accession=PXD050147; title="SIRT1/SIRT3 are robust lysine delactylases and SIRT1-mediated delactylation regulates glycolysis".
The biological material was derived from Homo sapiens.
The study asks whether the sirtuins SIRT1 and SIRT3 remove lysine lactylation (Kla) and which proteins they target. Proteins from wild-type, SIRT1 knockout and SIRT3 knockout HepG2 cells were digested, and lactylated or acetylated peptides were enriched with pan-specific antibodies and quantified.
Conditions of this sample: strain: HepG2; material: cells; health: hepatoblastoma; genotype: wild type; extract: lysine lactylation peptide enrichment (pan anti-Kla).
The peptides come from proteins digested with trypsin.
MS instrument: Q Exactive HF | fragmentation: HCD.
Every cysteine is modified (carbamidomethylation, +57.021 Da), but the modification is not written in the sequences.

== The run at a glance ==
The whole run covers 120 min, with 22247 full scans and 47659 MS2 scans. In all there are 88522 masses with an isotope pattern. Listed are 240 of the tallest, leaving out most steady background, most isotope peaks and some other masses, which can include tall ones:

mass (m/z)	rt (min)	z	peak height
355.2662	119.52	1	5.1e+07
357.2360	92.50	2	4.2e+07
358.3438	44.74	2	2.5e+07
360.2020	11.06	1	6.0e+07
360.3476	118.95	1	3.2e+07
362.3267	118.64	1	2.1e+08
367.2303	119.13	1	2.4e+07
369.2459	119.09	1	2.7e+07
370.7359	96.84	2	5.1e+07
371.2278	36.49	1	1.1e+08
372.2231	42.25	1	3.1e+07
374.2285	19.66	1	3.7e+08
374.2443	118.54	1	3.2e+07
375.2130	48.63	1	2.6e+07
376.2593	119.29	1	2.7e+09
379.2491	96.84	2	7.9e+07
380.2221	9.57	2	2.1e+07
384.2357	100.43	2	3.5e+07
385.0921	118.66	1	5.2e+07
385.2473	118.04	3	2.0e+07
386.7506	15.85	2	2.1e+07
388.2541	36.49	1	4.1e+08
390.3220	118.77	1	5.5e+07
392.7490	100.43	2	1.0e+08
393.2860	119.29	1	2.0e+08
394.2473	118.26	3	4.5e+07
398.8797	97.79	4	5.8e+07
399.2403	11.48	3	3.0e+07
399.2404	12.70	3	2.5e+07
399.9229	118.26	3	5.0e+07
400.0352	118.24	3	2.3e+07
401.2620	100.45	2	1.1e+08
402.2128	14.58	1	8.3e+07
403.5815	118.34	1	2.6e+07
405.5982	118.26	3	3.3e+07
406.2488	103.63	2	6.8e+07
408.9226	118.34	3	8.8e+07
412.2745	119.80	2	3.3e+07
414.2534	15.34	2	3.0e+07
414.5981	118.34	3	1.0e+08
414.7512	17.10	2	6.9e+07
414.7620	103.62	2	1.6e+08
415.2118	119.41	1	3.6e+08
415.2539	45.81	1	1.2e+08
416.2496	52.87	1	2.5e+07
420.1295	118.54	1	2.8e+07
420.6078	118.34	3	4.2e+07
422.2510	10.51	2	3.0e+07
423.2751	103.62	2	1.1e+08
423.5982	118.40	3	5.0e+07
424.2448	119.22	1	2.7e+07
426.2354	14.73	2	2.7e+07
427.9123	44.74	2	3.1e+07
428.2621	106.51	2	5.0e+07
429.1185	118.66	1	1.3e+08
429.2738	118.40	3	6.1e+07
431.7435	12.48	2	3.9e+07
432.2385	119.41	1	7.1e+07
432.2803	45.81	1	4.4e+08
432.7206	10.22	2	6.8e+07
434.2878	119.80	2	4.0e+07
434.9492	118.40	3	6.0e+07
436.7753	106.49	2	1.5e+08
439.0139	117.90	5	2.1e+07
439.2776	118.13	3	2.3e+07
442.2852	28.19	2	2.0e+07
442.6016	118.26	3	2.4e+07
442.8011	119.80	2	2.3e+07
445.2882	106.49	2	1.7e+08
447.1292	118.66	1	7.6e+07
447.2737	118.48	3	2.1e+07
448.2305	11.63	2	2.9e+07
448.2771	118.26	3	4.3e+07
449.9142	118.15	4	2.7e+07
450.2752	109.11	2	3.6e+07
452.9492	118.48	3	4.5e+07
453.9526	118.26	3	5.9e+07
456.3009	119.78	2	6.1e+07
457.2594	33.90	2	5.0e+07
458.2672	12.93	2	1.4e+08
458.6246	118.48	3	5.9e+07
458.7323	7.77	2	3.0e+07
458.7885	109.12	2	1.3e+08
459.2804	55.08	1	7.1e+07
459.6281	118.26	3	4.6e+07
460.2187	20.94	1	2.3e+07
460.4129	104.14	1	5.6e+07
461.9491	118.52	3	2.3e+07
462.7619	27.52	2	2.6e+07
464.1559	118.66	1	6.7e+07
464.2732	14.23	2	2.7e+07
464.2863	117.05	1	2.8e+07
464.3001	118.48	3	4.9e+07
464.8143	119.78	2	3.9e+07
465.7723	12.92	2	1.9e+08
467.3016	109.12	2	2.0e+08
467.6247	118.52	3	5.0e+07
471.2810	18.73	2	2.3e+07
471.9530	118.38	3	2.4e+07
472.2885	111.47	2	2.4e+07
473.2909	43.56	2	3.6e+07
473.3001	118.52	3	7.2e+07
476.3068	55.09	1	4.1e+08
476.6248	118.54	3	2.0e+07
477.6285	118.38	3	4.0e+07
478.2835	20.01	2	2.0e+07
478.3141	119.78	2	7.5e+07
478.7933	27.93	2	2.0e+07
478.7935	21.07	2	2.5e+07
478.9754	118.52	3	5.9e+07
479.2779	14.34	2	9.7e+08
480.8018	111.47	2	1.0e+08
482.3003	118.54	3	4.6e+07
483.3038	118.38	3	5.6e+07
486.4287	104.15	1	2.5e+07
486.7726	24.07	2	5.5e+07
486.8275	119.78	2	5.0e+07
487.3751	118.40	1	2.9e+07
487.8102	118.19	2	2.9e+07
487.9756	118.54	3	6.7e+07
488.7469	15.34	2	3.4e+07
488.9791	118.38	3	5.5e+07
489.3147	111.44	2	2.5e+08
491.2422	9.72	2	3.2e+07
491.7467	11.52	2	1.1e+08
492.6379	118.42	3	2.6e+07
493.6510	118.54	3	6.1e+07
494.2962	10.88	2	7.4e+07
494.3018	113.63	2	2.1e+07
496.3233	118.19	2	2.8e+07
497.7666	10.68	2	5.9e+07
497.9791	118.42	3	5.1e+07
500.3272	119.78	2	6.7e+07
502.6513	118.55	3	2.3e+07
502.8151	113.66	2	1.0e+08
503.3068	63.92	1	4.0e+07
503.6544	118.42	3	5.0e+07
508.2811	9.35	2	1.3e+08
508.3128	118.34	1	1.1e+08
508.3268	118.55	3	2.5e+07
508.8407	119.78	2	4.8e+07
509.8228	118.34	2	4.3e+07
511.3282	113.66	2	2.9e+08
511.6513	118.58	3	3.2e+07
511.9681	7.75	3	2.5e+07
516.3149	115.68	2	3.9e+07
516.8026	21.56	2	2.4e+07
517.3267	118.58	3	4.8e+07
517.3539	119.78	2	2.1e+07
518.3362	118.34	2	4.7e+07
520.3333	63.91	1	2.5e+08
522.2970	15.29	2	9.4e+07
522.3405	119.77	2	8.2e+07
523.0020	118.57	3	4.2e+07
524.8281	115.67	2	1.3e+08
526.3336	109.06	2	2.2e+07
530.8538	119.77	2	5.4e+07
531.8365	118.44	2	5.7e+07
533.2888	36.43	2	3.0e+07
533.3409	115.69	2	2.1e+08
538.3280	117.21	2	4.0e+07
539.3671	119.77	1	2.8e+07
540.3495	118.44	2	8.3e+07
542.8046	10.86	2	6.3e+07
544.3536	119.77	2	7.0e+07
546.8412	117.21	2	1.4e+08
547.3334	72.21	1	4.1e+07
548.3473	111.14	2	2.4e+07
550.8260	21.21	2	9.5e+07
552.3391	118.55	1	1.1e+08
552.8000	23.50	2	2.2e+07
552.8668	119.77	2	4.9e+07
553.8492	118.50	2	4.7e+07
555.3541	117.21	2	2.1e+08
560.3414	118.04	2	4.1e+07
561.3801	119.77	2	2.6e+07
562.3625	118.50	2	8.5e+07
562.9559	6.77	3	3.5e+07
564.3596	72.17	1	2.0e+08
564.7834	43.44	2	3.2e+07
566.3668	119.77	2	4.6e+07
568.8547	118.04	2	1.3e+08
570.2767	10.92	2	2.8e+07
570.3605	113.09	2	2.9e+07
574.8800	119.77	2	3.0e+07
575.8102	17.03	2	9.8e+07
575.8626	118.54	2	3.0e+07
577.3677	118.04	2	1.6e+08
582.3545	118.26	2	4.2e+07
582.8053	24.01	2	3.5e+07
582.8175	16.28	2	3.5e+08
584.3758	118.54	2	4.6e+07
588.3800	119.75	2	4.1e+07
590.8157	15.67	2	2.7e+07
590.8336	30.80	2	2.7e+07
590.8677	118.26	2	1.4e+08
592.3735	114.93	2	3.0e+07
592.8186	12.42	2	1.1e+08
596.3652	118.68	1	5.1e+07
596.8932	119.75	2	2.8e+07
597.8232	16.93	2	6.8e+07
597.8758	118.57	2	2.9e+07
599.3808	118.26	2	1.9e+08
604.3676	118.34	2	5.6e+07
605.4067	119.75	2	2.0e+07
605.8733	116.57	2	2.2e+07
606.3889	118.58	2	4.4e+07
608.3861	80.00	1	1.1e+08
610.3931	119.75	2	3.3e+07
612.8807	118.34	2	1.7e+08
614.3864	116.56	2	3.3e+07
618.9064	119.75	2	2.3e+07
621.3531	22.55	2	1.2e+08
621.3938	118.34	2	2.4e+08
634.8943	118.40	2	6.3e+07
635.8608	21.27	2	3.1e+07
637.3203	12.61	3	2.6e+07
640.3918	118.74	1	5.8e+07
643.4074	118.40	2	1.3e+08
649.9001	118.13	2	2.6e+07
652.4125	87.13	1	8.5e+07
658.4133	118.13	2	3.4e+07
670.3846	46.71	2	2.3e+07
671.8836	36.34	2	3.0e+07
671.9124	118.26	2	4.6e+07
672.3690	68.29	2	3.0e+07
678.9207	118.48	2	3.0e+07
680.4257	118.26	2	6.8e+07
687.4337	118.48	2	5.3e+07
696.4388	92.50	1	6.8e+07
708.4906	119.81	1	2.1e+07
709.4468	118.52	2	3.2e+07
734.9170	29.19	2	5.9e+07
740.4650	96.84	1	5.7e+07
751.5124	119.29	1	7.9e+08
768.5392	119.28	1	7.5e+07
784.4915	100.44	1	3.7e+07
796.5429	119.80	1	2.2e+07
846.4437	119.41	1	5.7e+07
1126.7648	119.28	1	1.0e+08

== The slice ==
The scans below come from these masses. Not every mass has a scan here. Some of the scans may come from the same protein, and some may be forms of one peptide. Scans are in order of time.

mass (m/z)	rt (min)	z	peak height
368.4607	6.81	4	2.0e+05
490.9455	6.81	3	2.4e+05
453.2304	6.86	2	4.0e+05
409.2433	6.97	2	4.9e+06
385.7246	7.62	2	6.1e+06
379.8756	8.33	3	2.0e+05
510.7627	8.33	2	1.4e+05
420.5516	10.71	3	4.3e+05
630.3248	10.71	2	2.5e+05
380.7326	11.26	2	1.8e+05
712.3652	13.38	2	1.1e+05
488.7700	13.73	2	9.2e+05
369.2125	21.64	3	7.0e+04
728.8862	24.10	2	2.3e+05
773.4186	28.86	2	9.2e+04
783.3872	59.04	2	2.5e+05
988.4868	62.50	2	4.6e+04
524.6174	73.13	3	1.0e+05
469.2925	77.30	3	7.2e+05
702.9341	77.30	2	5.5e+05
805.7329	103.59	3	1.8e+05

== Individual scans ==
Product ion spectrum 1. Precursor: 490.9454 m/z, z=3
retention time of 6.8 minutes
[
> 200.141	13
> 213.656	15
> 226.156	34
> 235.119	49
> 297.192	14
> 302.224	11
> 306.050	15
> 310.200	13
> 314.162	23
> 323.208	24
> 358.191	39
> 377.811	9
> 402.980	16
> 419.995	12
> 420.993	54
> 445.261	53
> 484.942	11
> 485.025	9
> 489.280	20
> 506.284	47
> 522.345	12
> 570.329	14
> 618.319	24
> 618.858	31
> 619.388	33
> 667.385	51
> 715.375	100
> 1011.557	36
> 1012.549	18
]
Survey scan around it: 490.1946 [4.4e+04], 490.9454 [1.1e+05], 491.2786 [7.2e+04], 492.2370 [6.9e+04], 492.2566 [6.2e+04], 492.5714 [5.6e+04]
Ions assigned: y3+ +K(lac)NR (489.280) | y4+ +E (618.319) | y5+ +P (715.375) | y5++ (358.191) | y8+ +PAK (1011.557) | y8++ (506.284) | y9++ +K (570.329) | y10++ +P (618.858) | y11++ +P (667.385) | y11+++ (445.261) | b2+ +HP (235.119) | b3-H2O+ (314.162) | parent-H2O+++ (484.942) | AK internal (200.141) | PK internal (226.156) | KPA internal (297.192) | PPK internal (323.208) | PKPAK internal (522.345)
Likeliest peptide: HPPKPAKPEK(lac)NR
ID confidence: 85%
Other contenders: something else, 15%
From: ATP-binding cassette sub-family F member 1 (ABCF1, Q8NE71)

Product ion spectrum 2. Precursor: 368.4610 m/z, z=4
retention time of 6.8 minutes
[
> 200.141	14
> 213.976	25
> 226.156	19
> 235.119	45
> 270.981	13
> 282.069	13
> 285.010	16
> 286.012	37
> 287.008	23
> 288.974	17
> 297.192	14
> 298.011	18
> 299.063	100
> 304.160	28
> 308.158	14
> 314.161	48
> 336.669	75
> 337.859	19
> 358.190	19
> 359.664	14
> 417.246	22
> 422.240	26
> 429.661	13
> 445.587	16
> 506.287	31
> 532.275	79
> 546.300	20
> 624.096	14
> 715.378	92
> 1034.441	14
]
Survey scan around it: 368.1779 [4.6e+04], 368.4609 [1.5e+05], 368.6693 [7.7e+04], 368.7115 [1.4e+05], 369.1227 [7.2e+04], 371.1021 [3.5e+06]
Ions assigned: y5+ (715.378) | y5++ (358.190) | y6++ +K (422.240) | y8++ +PA (506.287) | y8+++ (337.859) | b2+ +HP (235.119) | b3-H2O+ (314.161) | KPA internal (297.192)
Likeliest peptide: HPPKPAKPEK(lac)NR
ID confidence: 30%
Other contenders: something else, 70%
From: ATP-binding cassette sub-family F member 1 (ABCF1, Q8NE71), if the peptide is right

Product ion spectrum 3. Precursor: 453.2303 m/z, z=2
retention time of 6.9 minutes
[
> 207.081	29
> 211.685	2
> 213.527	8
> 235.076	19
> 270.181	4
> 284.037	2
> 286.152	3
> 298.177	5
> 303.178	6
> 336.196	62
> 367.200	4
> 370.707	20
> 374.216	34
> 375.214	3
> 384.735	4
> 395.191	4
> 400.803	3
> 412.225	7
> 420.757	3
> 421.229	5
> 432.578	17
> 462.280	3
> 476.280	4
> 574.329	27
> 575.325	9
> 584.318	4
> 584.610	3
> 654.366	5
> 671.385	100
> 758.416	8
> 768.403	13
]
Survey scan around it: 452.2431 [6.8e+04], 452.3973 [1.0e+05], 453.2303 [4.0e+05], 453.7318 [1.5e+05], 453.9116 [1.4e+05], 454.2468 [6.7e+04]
Ions assigned: y2+ +QR (303.178) | y3+ +A (374.216) | y4+ +K(lac) (574.329) | y5+ +P (671.385) | y5++ (336.196) | y6+ +S (758.416) | b2+ +M(ox)S (235.076) | y2-NH3+ (286.152) | y6-H2O++ (370.707) | a2+ (207.081) | parent-CH4SO++ (421.229) | PK(lac)-CO internal (270.181) | PK(lac) internal (298.177)
Likeliest peptide: M(ox)SPK(lac)AQR
ID confidence: 90%
From: Ataxin-2-like protein (ATXN2L, Q8WWM7) (or a close relative)

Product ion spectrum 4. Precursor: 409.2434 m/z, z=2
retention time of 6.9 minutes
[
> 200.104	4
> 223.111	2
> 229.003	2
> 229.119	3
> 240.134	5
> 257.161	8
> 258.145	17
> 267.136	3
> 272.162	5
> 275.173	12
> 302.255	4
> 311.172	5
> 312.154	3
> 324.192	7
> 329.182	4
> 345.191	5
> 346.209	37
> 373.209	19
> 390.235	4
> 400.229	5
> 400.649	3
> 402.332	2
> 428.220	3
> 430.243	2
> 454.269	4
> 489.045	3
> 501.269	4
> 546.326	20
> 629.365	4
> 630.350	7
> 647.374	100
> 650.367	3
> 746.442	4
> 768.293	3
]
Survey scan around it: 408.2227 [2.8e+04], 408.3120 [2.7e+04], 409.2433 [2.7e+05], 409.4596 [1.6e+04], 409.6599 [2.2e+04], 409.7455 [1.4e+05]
Ions assigned: y2+ +QK (275.173) | y3+ +A (346.209) | y4+ +K(lac) (546.326) | y5+ +T (647.374) | y5++ (324.192) | y6+ +V (746.442) | b3+ +AVT (272.162) | y2-H2O+ (257.161) | y2-NH3+ (258.145) | y3-NH3+ (329.182) | y5-H2O+ (629.365) | y5-NH3+ (630.350) | b4-H2O+ (454.269) | AQ internal (200.104) | TK(lac)A internal (373.209) | TK(lac)AQ internal (501.269)
Likeliest peptide: AVTK(lac)AQK
ID confidence: 75%
Other contenders: something else, 25%
From: Histone H2B type 1-D (H2BC5, P58876) (or a close relative), if the peptide is right

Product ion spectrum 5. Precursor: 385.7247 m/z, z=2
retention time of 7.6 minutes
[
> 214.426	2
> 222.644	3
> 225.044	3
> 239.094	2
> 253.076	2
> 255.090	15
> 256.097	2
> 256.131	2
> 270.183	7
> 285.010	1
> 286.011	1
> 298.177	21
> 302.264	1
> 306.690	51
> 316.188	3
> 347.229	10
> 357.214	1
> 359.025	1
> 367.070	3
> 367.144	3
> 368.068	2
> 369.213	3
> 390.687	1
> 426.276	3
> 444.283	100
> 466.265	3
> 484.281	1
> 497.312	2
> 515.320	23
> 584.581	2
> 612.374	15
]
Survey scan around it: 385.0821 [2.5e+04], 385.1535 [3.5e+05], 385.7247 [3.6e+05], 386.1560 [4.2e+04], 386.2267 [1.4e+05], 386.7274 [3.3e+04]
Ions assigned: y2+ +K(lac)K (347.229) | y3+ +P (444.283) | y4+ +A (515.320) | y5+ +P (612.374) | y5++ (306.690) | b3+ +SAP (256.131) | y4-H2O+ (497.312) | y5-NH3++ (298.177) | APK(lac) internal (369.213) | PAPK(lac) internal (466.265)
Likeliest peptide: SAPAPK(lac)K
ID confidence: 60%
Other contenders: SAPAPKK(lac), 15%; something else, 25%
From: Histone H2B type 1-D (H2BC5, P58876) (or a close relative), if the peptide is right

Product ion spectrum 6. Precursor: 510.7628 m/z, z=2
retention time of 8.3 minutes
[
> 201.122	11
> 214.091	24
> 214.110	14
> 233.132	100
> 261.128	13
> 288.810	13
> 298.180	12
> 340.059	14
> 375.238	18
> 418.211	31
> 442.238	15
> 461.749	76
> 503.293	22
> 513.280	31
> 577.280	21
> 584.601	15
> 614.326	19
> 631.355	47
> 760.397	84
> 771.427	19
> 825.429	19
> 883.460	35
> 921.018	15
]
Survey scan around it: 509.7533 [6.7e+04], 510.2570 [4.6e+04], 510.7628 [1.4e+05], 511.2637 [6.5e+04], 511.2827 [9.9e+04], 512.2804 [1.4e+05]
Ions assigned: y2+ +K(lac)R (375.238) | y3+ +Q (503.293) | y4+ +Q (631.355) | y5+ +E (760.397) | b2+ +M(ox)I (261.128) | y4-NH3+ (614.326) | a2+ (233.132)
Likeliest peptide: M(ox)IEQQK(lac)R
ID confidence: 75%
Other contenders: something else, 25%
From: U5 small nuclear ribonucleoprotein 40 kDa protein (SNRNP40, Q96DI7), if the peptide is right

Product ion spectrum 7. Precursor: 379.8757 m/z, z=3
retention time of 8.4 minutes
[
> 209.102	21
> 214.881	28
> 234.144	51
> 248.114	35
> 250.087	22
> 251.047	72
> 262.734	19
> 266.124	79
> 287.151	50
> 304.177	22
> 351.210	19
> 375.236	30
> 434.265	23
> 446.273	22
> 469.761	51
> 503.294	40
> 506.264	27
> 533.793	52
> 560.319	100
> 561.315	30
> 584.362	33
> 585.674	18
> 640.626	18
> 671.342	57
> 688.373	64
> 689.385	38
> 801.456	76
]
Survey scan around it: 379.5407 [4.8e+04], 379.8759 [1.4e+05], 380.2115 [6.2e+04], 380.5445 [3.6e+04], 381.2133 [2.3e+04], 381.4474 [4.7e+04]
Ions assigned: y2+ +K(lac)R (375.236) | y3+ +A (446.273) | y4+ +G (503.294) | y5+ +G (560.319) | y6+ +Q (688.373) | y7+ +L (801.456) | y8++ +H (469.761) | y10++ +GA (533.793) | y6-NH3+ (671.342) | AH internal (209.102) | GAH internal (266.124)
Likeliest peptide: AGAHLQGGAK(lac)R
ID confidence: 75%
Other contenders: something else, 25%
From: Glyceraldehyde-3-phosphate dehydrogenase (GAPDH, P04406), if the peptide is right

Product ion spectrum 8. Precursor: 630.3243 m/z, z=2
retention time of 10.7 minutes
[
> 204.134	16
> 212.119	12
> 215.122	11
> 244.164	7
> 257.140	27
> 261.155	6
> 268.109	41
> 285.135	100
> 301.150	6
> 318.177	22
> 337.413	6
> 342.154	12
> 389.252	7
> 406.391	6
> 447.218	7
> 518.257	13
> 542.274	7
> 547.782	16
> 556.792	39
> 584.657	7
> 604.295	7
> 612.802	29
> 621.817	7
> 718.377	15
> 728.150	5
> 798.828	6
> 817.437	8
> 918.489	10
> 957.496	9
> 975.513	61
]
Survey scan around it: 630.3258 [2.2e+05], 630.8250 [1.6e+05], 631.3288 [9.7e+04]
Ions assigned: y2+ +GK (204.134) | y3+ +N (318.177) | y4+ +E (447.218) | y5+ +A (518.257) | y6+ +K(lac) (718.377) | y7+ +V (817.437) | y8+ +T (918.489) | y9+ +G (975.513) | y10++ +H (556.792) | b2+ +FH (285.135) | b3+ +G (342.154) | b5+ +TV (542.274) | y3-NH3+ (301.150) | y9-H2O+ (957.496) | y10-H2O++ (547.782) | a2+ (257.140) | parent-NH3++ (621.817)
Likeliest peptide: FHGTVK(lac)AENGK
ID confidence: 90%
From: Glyceraldehyde-3-phosphate dehydrogenase (GAPDH, P04406)

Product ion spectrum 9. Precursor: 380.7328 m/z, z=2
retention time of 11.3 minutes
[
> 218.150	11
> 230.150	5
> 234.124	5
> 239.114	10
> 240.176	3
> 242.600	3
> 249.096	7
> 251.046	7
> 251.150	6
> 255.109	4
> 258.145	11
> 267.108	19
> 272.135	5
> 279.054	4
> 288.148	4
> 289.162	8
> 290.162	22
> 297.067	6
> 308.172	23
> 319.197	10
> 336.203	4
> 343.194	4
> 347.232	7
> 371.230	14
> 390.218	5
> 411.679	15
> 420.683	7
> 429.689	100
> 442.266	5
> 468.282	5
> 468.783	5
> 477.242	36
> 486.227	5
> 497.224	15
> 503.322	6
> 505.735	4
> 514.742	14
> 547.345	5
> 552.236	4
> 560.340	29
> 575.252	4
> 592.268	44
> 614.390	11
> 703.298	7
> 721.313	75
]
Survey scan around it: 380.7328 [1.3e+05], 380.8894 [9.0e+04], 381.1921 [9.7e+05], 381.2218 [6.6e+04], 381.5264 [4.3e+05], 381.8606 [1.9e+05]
Ions assigned: y2+ +AK (218.150) | y3+ +T (319.197) | y5+ +LA (503.322) | y6+ +G (560.340) | b2+ +K(lac)G (258.145) | b3+ +L (371.230) | b4+ +A (442.266) | a2+ (230.150)
Likeliest peptide: K(lac)GLATAK
ID confidence: 40%
Other contenders: something else, 60%
From: Histone lysine demethylase PHF8 (PHF8, Q9UPP1), if the peptide is right

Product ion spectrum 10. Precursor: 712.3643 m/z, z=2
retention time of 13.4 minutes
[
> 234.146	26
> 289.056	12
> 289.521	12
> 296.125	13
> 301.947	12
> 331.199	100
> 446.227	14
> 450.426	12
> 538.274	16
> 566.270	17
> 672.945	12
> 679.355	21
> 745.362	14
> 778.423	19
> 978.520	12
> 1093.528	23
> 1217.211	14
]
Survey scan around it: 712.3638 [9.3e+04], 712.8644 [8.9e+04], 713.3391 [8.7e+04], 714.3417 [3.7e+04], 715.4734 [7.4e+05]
Ions assigned: y2+ +SK (234.146) | y3+ +P (331.199) | y4+ +D (446.227) | b4+ (566.270) | b5+ +I (679.355) | b6+ +V (778.423) | b9+ +AED (1093.528) | a4+ (538.274)
Likeliest peptide: K(lac)NNHIVAEDPSK
ID confidence: 80%
Other contenders: something else, 20%
From: Chromodomain-helicase-DNA-binding protein 7 (CHD7, Q9P2D1), if the peptide is right

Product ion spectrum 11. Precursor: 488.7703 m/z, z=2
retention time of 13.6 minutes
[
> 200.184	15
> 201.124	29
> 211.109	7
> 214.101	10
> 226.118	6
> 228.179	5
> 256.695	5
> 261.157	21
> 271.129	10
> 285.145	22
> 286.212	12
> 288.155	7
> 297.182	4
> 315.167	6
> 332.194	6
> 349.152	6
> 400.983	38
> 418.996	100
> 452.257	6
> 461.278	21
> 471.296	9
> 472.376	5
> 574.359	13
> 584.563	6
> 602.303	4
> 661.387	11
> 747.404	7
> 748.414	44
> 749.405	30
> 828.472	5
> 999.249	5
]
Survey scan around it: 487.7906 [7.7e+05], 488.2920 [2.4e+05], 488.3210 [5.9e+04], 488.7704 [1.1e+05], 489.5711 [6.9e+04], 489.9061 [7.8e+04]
Ions assigned: y2+ +NK (261.157) | y3+ +K(lac) (461.278) | y4+ +L (574.359) | y5+ +S (661.387) | y6+ +S (748.414) | b2-H2O+ (211.109) | a2+ (201.124) | a3+ (288.155)
Likeliest peptide: EVSSLK(lac)NK
ID confidence: 75%
Other contenders: something else, 25%
From: Myosin-9 (MYH9, P35579), if the peptide is right

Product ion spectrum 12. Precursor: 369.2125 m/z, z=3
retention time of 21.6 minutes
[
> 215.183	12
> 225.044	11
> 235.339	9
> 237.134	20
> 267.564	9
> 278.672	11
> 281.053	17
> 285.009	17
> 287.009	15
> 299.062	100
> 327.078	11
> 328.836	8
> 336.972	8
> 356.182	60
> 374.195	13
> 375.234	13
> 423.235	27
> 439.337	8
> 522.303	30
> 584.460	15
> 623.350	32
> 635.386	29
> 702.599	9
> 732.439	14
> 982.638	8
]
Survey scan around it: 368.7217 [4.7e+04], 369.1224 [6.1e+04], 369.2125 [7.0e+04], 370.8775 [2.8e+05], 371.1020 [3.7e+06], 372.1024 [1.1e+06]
Ions assigned: y2+ +K(lac)R (375.234) | y3+ +F (522.303) | y4+ +L (635.386) | y5+ +P (732.439) | b2+ +HV (237.134) | b3+ +H (374.195) | b3-H2O+ (356.182)
Likeliest peptide: HVHPLFK(lac)R
ID confidence: 90%
From: General transcription and DNA repair factor IIH helicase/translocase subunit XPB (ERCC3, P19447)

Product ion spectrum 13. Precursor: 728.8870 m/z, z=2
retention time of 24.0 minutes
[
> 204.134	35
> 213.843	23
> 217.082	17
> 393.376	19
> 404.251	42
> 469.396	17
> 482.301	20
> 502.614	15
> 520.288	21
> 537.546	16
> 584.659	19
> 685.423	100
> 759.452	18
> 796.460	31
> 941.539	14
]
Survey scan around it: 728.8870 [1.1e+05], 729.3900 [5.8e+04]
Ions assigned: y2+ +GK (204.134) | y3+ +K(lac) (404.251) | y6+ +PAL (685.423) | y8+ +QQ (941.539) | y7-NH3+ (796.460) | SE internal (217.082) | PALK(lac) internal (482.301)
Likeliest peptide: AVSEEQQPALK(lac)GK
ID confidence: 35%
Other contenders: something else, 65%
From: ATP-binding cassette sub-family F member 1 (ABCF1, Q8NE71), if the peptide is right

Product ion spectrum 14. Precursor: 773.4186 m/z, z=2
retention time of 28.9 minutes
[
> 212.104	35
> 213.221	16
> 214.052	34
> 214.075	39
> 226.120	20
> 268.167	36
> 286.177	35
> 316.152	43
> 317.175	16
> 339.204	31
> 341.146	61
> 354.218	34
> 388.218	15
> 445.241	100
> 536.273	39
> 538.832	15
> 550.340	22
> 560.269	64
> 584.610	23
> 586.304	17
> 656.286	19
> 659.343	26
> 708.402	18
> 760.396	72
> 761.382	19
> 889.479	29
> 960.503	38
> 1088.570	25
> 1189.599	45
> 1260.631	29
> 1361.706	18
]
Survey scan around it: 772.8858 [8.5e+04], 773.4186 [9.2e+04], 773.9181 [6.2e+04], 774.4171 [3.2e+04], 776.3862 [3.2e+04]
Ions assigned: y4+ (388.218) | y5+ +G (445.241) | y6+ +D (560.269) | y7+ +V (659.343) | y8+ +T (760.396) | y9+ +K(lac) (960.503) | y10+ +Q (1088.570) | y11+ +T (1189.599) | y12+ +A (1260.631) | y13+ +T (1361.706) | b3+ +AIT (286.177) | y10-NH3++ (536.273) | y11-H2O++ (586.304) | b3-H2O+ (268.167) | b4-H2O+ (339.204) | TVD internal (316.152)
Likeliest peptide: AITATQK(lac)TVDGPSGK
ID confidence: 90%
From: Glyceraldehyde-3-phosphate dehydrogenase (GAPDH, P04406)

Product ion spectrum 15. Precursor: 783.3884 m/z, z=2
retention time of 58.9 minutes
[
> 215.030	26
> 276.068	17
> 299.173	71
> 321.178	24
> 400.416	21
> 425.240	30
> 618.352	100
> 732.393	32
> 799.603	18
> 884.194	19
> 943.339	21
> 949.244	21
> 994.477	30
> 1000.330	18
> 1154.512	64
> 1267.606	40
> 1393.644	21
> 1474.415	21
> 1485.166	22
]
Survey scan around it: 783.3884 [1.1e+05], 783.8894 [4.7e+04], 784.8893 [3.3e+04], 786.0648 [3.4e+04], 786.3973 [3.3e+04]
Ions assigned: y3+ +SSK (321.178) | y5+ +PK(lac) (618.352) | y6+ +N (732.393) | y8+ +DF (994.477) | y9+ +C (1154.512) | y10+ +L (1267.606) | b3+ +VAQ (299.173) | CD internal (276.068)
Likeliest peptide: VAQLCDFNPK(lac)SSK
ID confidence: 90%
From: Clathrin light chain B (CLTB, P09497)

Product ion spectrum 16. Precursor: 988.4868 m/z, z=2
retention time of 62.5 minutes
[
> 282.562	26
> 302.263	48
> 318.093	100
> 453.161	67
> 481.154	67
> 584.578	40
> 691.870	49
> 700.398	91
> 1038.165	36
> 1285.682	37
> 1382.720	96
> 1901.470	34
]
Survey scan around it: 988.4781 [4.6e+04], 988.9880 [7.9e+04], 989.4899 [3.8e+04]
Ions assigned: y5+ (700.398) | y10+ (1285.682) | y11+ +P (1382.720) | y11++ (691.870) | b3+ +SDD (318.093) | b4+ +Y (481.154) | a4+ (453.161)
Likeliest peptide: SDDYLPSIEQQPQQK(lac)K
ID confidence: 35%
Other contenders: something else, 65%
From: Chromodomain-helicase-DNA-binding protein 7 (CHD7, Q9P2D1), if the peptide is right

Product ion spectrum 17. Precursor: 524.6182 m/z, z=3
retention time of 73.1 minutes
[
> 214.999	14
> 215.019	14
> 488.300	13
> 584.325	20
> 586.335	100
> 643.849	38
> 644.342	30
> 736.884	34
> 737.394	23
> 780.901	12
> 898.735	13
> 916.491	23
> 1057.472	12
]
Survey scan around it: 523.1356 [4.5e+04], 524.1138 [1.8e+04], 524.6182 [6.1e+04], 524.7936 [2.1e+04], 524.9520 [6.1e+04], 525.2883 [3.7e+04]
Ions assigned: y7+ (916.491) | y9++ +VR (586.335) | y10++ +D (643.849) | y11++ +W (736.884)
Likeliest peptide: VWDVRPFAPK(lac)ER
ID confidence: 30%
Other contenders: something else, 70%
From: U5 small nuclear ribonucleoprotein 40 kDa protein (SNRNP40, Q96DI7), if the peptide is right

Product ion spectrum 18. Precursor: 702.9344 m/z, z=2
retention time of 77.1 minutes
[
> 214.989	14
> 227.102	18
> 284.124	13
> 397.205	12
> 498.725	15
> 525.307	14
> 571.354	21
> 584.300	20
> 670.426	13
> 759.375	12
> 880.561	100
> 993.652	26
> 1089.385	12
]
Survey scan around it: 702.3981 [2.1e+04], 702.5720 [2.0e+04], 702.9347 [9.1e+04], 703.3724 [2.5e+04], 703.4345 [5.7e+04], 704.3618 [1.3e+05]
Ions assigned: y4+ (571.354) | y5+ +V (670.426) | y7+ +PL (880.561) | y8+ +L (993.652) | b5+ (525.307) | PE internal (227.102) | GPE internal (284.124) | GPEL internal (397.205)
Likeliest peptide: KGPELPLVPVK(lac)R
ID confidence: 40%
Other contenders: something else, 60%
From: U5 small nuclear ribonucleoprotein 40 kDa protein (SNRNP40, Q96DI7), if the peptide is right

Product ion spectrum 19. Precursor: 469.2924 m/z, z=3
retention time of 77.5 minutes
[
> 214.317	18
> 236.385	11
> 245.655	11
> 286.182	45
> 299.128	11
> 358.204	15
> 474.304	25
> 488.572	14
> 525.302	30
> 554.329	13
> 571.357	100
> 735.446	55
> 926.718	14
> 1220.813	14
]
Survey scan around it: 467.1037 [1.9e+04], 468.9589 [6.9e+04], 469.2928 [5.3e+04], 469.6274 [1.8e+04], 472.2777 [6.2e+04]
Ions assigned: y3+ +VK(lac)R (474.304) | y4+ +P (571.357) | y4++ (286.182) | b5+ (525.302) | b7+ +PL (735.446) | y2-NH3+ (358.204) | y4-NH3+ (554.329)
Likeliest peptide: KGPELPLVPVK(lac)R at M+1
ID confidence: 40%
Other contenders: something else, 60%
From: U5 small nuclear ribonucleoprotein 40 kDa protein (SNRNP40, Q96DI7), if the peptide is right

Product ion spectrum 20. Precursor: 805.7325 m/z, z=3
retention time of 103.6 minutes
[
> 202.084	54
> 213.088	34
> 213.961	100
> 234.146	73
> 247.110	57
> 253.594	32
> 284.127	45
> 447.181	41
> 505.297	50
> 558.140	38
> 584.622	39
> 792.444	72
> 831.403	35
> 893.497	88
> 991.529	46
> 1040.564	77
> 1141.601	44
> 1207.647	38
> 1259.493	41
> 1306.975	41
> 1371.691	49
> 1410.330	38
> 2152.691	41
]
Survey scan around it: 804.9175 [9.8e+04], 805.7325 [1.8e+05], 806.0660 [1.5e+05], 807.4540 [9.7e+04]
Ions assigned: y2+ +SK (234.146) | y5+ +SAI (505.297) | y7+ +SK(lac) (792.444) | y8+ +T (893.497) | y9+ +F (1040.564) | y10+ +T (1141.601) | y12+ +TE (1371.691) | b2+ +NS (202.084)
Likeliest peptide: NSEGEATELITETFTSK(lac)SAISK
ID confidence: 40%
Other contenders: something else, 60%
From: General transcription and DNA repair factor IIH helicase/translocase subunit XPB (ERCC3, P19447), if the peptide is right

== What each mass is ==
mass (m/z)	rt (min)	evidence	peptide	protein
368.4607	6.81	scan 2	HPPKPAKPEK(lac)NR (only a guess)	ABCF1, if the peptide is right
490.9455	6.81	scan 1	HPPKPAKPEK(lac)NR	ABCF1
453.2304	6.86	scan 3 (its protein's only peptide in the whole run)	M(ox)SPK(lac)AQR	ATXN2L (or a close relative) (rests on one peptide)
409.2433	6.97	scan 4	AVTK(lac)AQK (uncertain)	H2BC5 (or a close relative), if the peptide is right
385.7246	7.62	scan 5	SAPAPK(lac)K (uncertain)	H2BC5 (or a close relative), if the peptide is right
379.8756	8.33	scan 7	AGAHLQGGAK(lac)R (uncertain)	GAPDH, if the peptide is right
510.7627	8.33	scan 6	M(ox)IEQQK(lac)R (uncertain)	SNRNP40, if the peptide is right
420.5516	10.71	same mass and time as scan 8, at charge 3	FHGTVK(lac)AENGK	GAPDH
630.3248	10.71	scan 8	FHGTVK(lac)AENGK	GAPDH
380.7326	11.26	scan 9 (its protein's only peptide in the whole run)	K(lac)GLATAK (only a guess)	PHF8, if the peptide is right (rests on one peptide)
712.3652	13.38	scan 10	K(lac)NNHIVAEDPSK (uncertain)	CHD7, if the peptide is right
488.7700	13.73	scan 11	EVSSLK(lac)NK (uncertain)	MYH9, if the peptide is right
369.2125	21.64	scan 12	HVHPLFK(lac)R	ERCC3
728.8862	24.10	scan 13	AVSEEQQPALK(lac)GK (only a guess)	ABCF1, if the peptide is right
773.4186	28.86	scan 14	AITATQK(lac)TVDGPSGK	GAPDH
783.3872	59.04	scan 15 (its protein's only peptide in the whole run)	VAQLCDFNPK(lac)SSK	CLTB (rests on one peptide)
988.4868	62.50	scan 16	SDDYLPSIEQQPQQK(lac)K (only a guess)	CHD7, if the peptide is right
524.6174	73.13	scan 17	VWDVRPFAPK(lac)ER (only a guess)	SNRNP40, if the peptide is right
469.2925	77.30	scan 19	KGPELPLVPVK(lac)R at M+1 (only a guess)	SNRNP40, if the peptide is right
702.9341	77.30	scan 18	KGPELPLVPVK(lac)R (only a guess)	SNRNP40, if the peptide is right
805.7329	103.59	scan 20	NSEGEATELITETFTSK(lac)SAISK (only a guess)	ERCC3, if the peptide is right

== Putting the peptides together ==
- Scans 8 and 14: 2 peptides of Glyceraldehyde-3-phosphate dehydrogenase (GAPDH, P04406). These scans cover residues 56-66 and 180-194 of its 335 residues. Scan 7 may belong here too.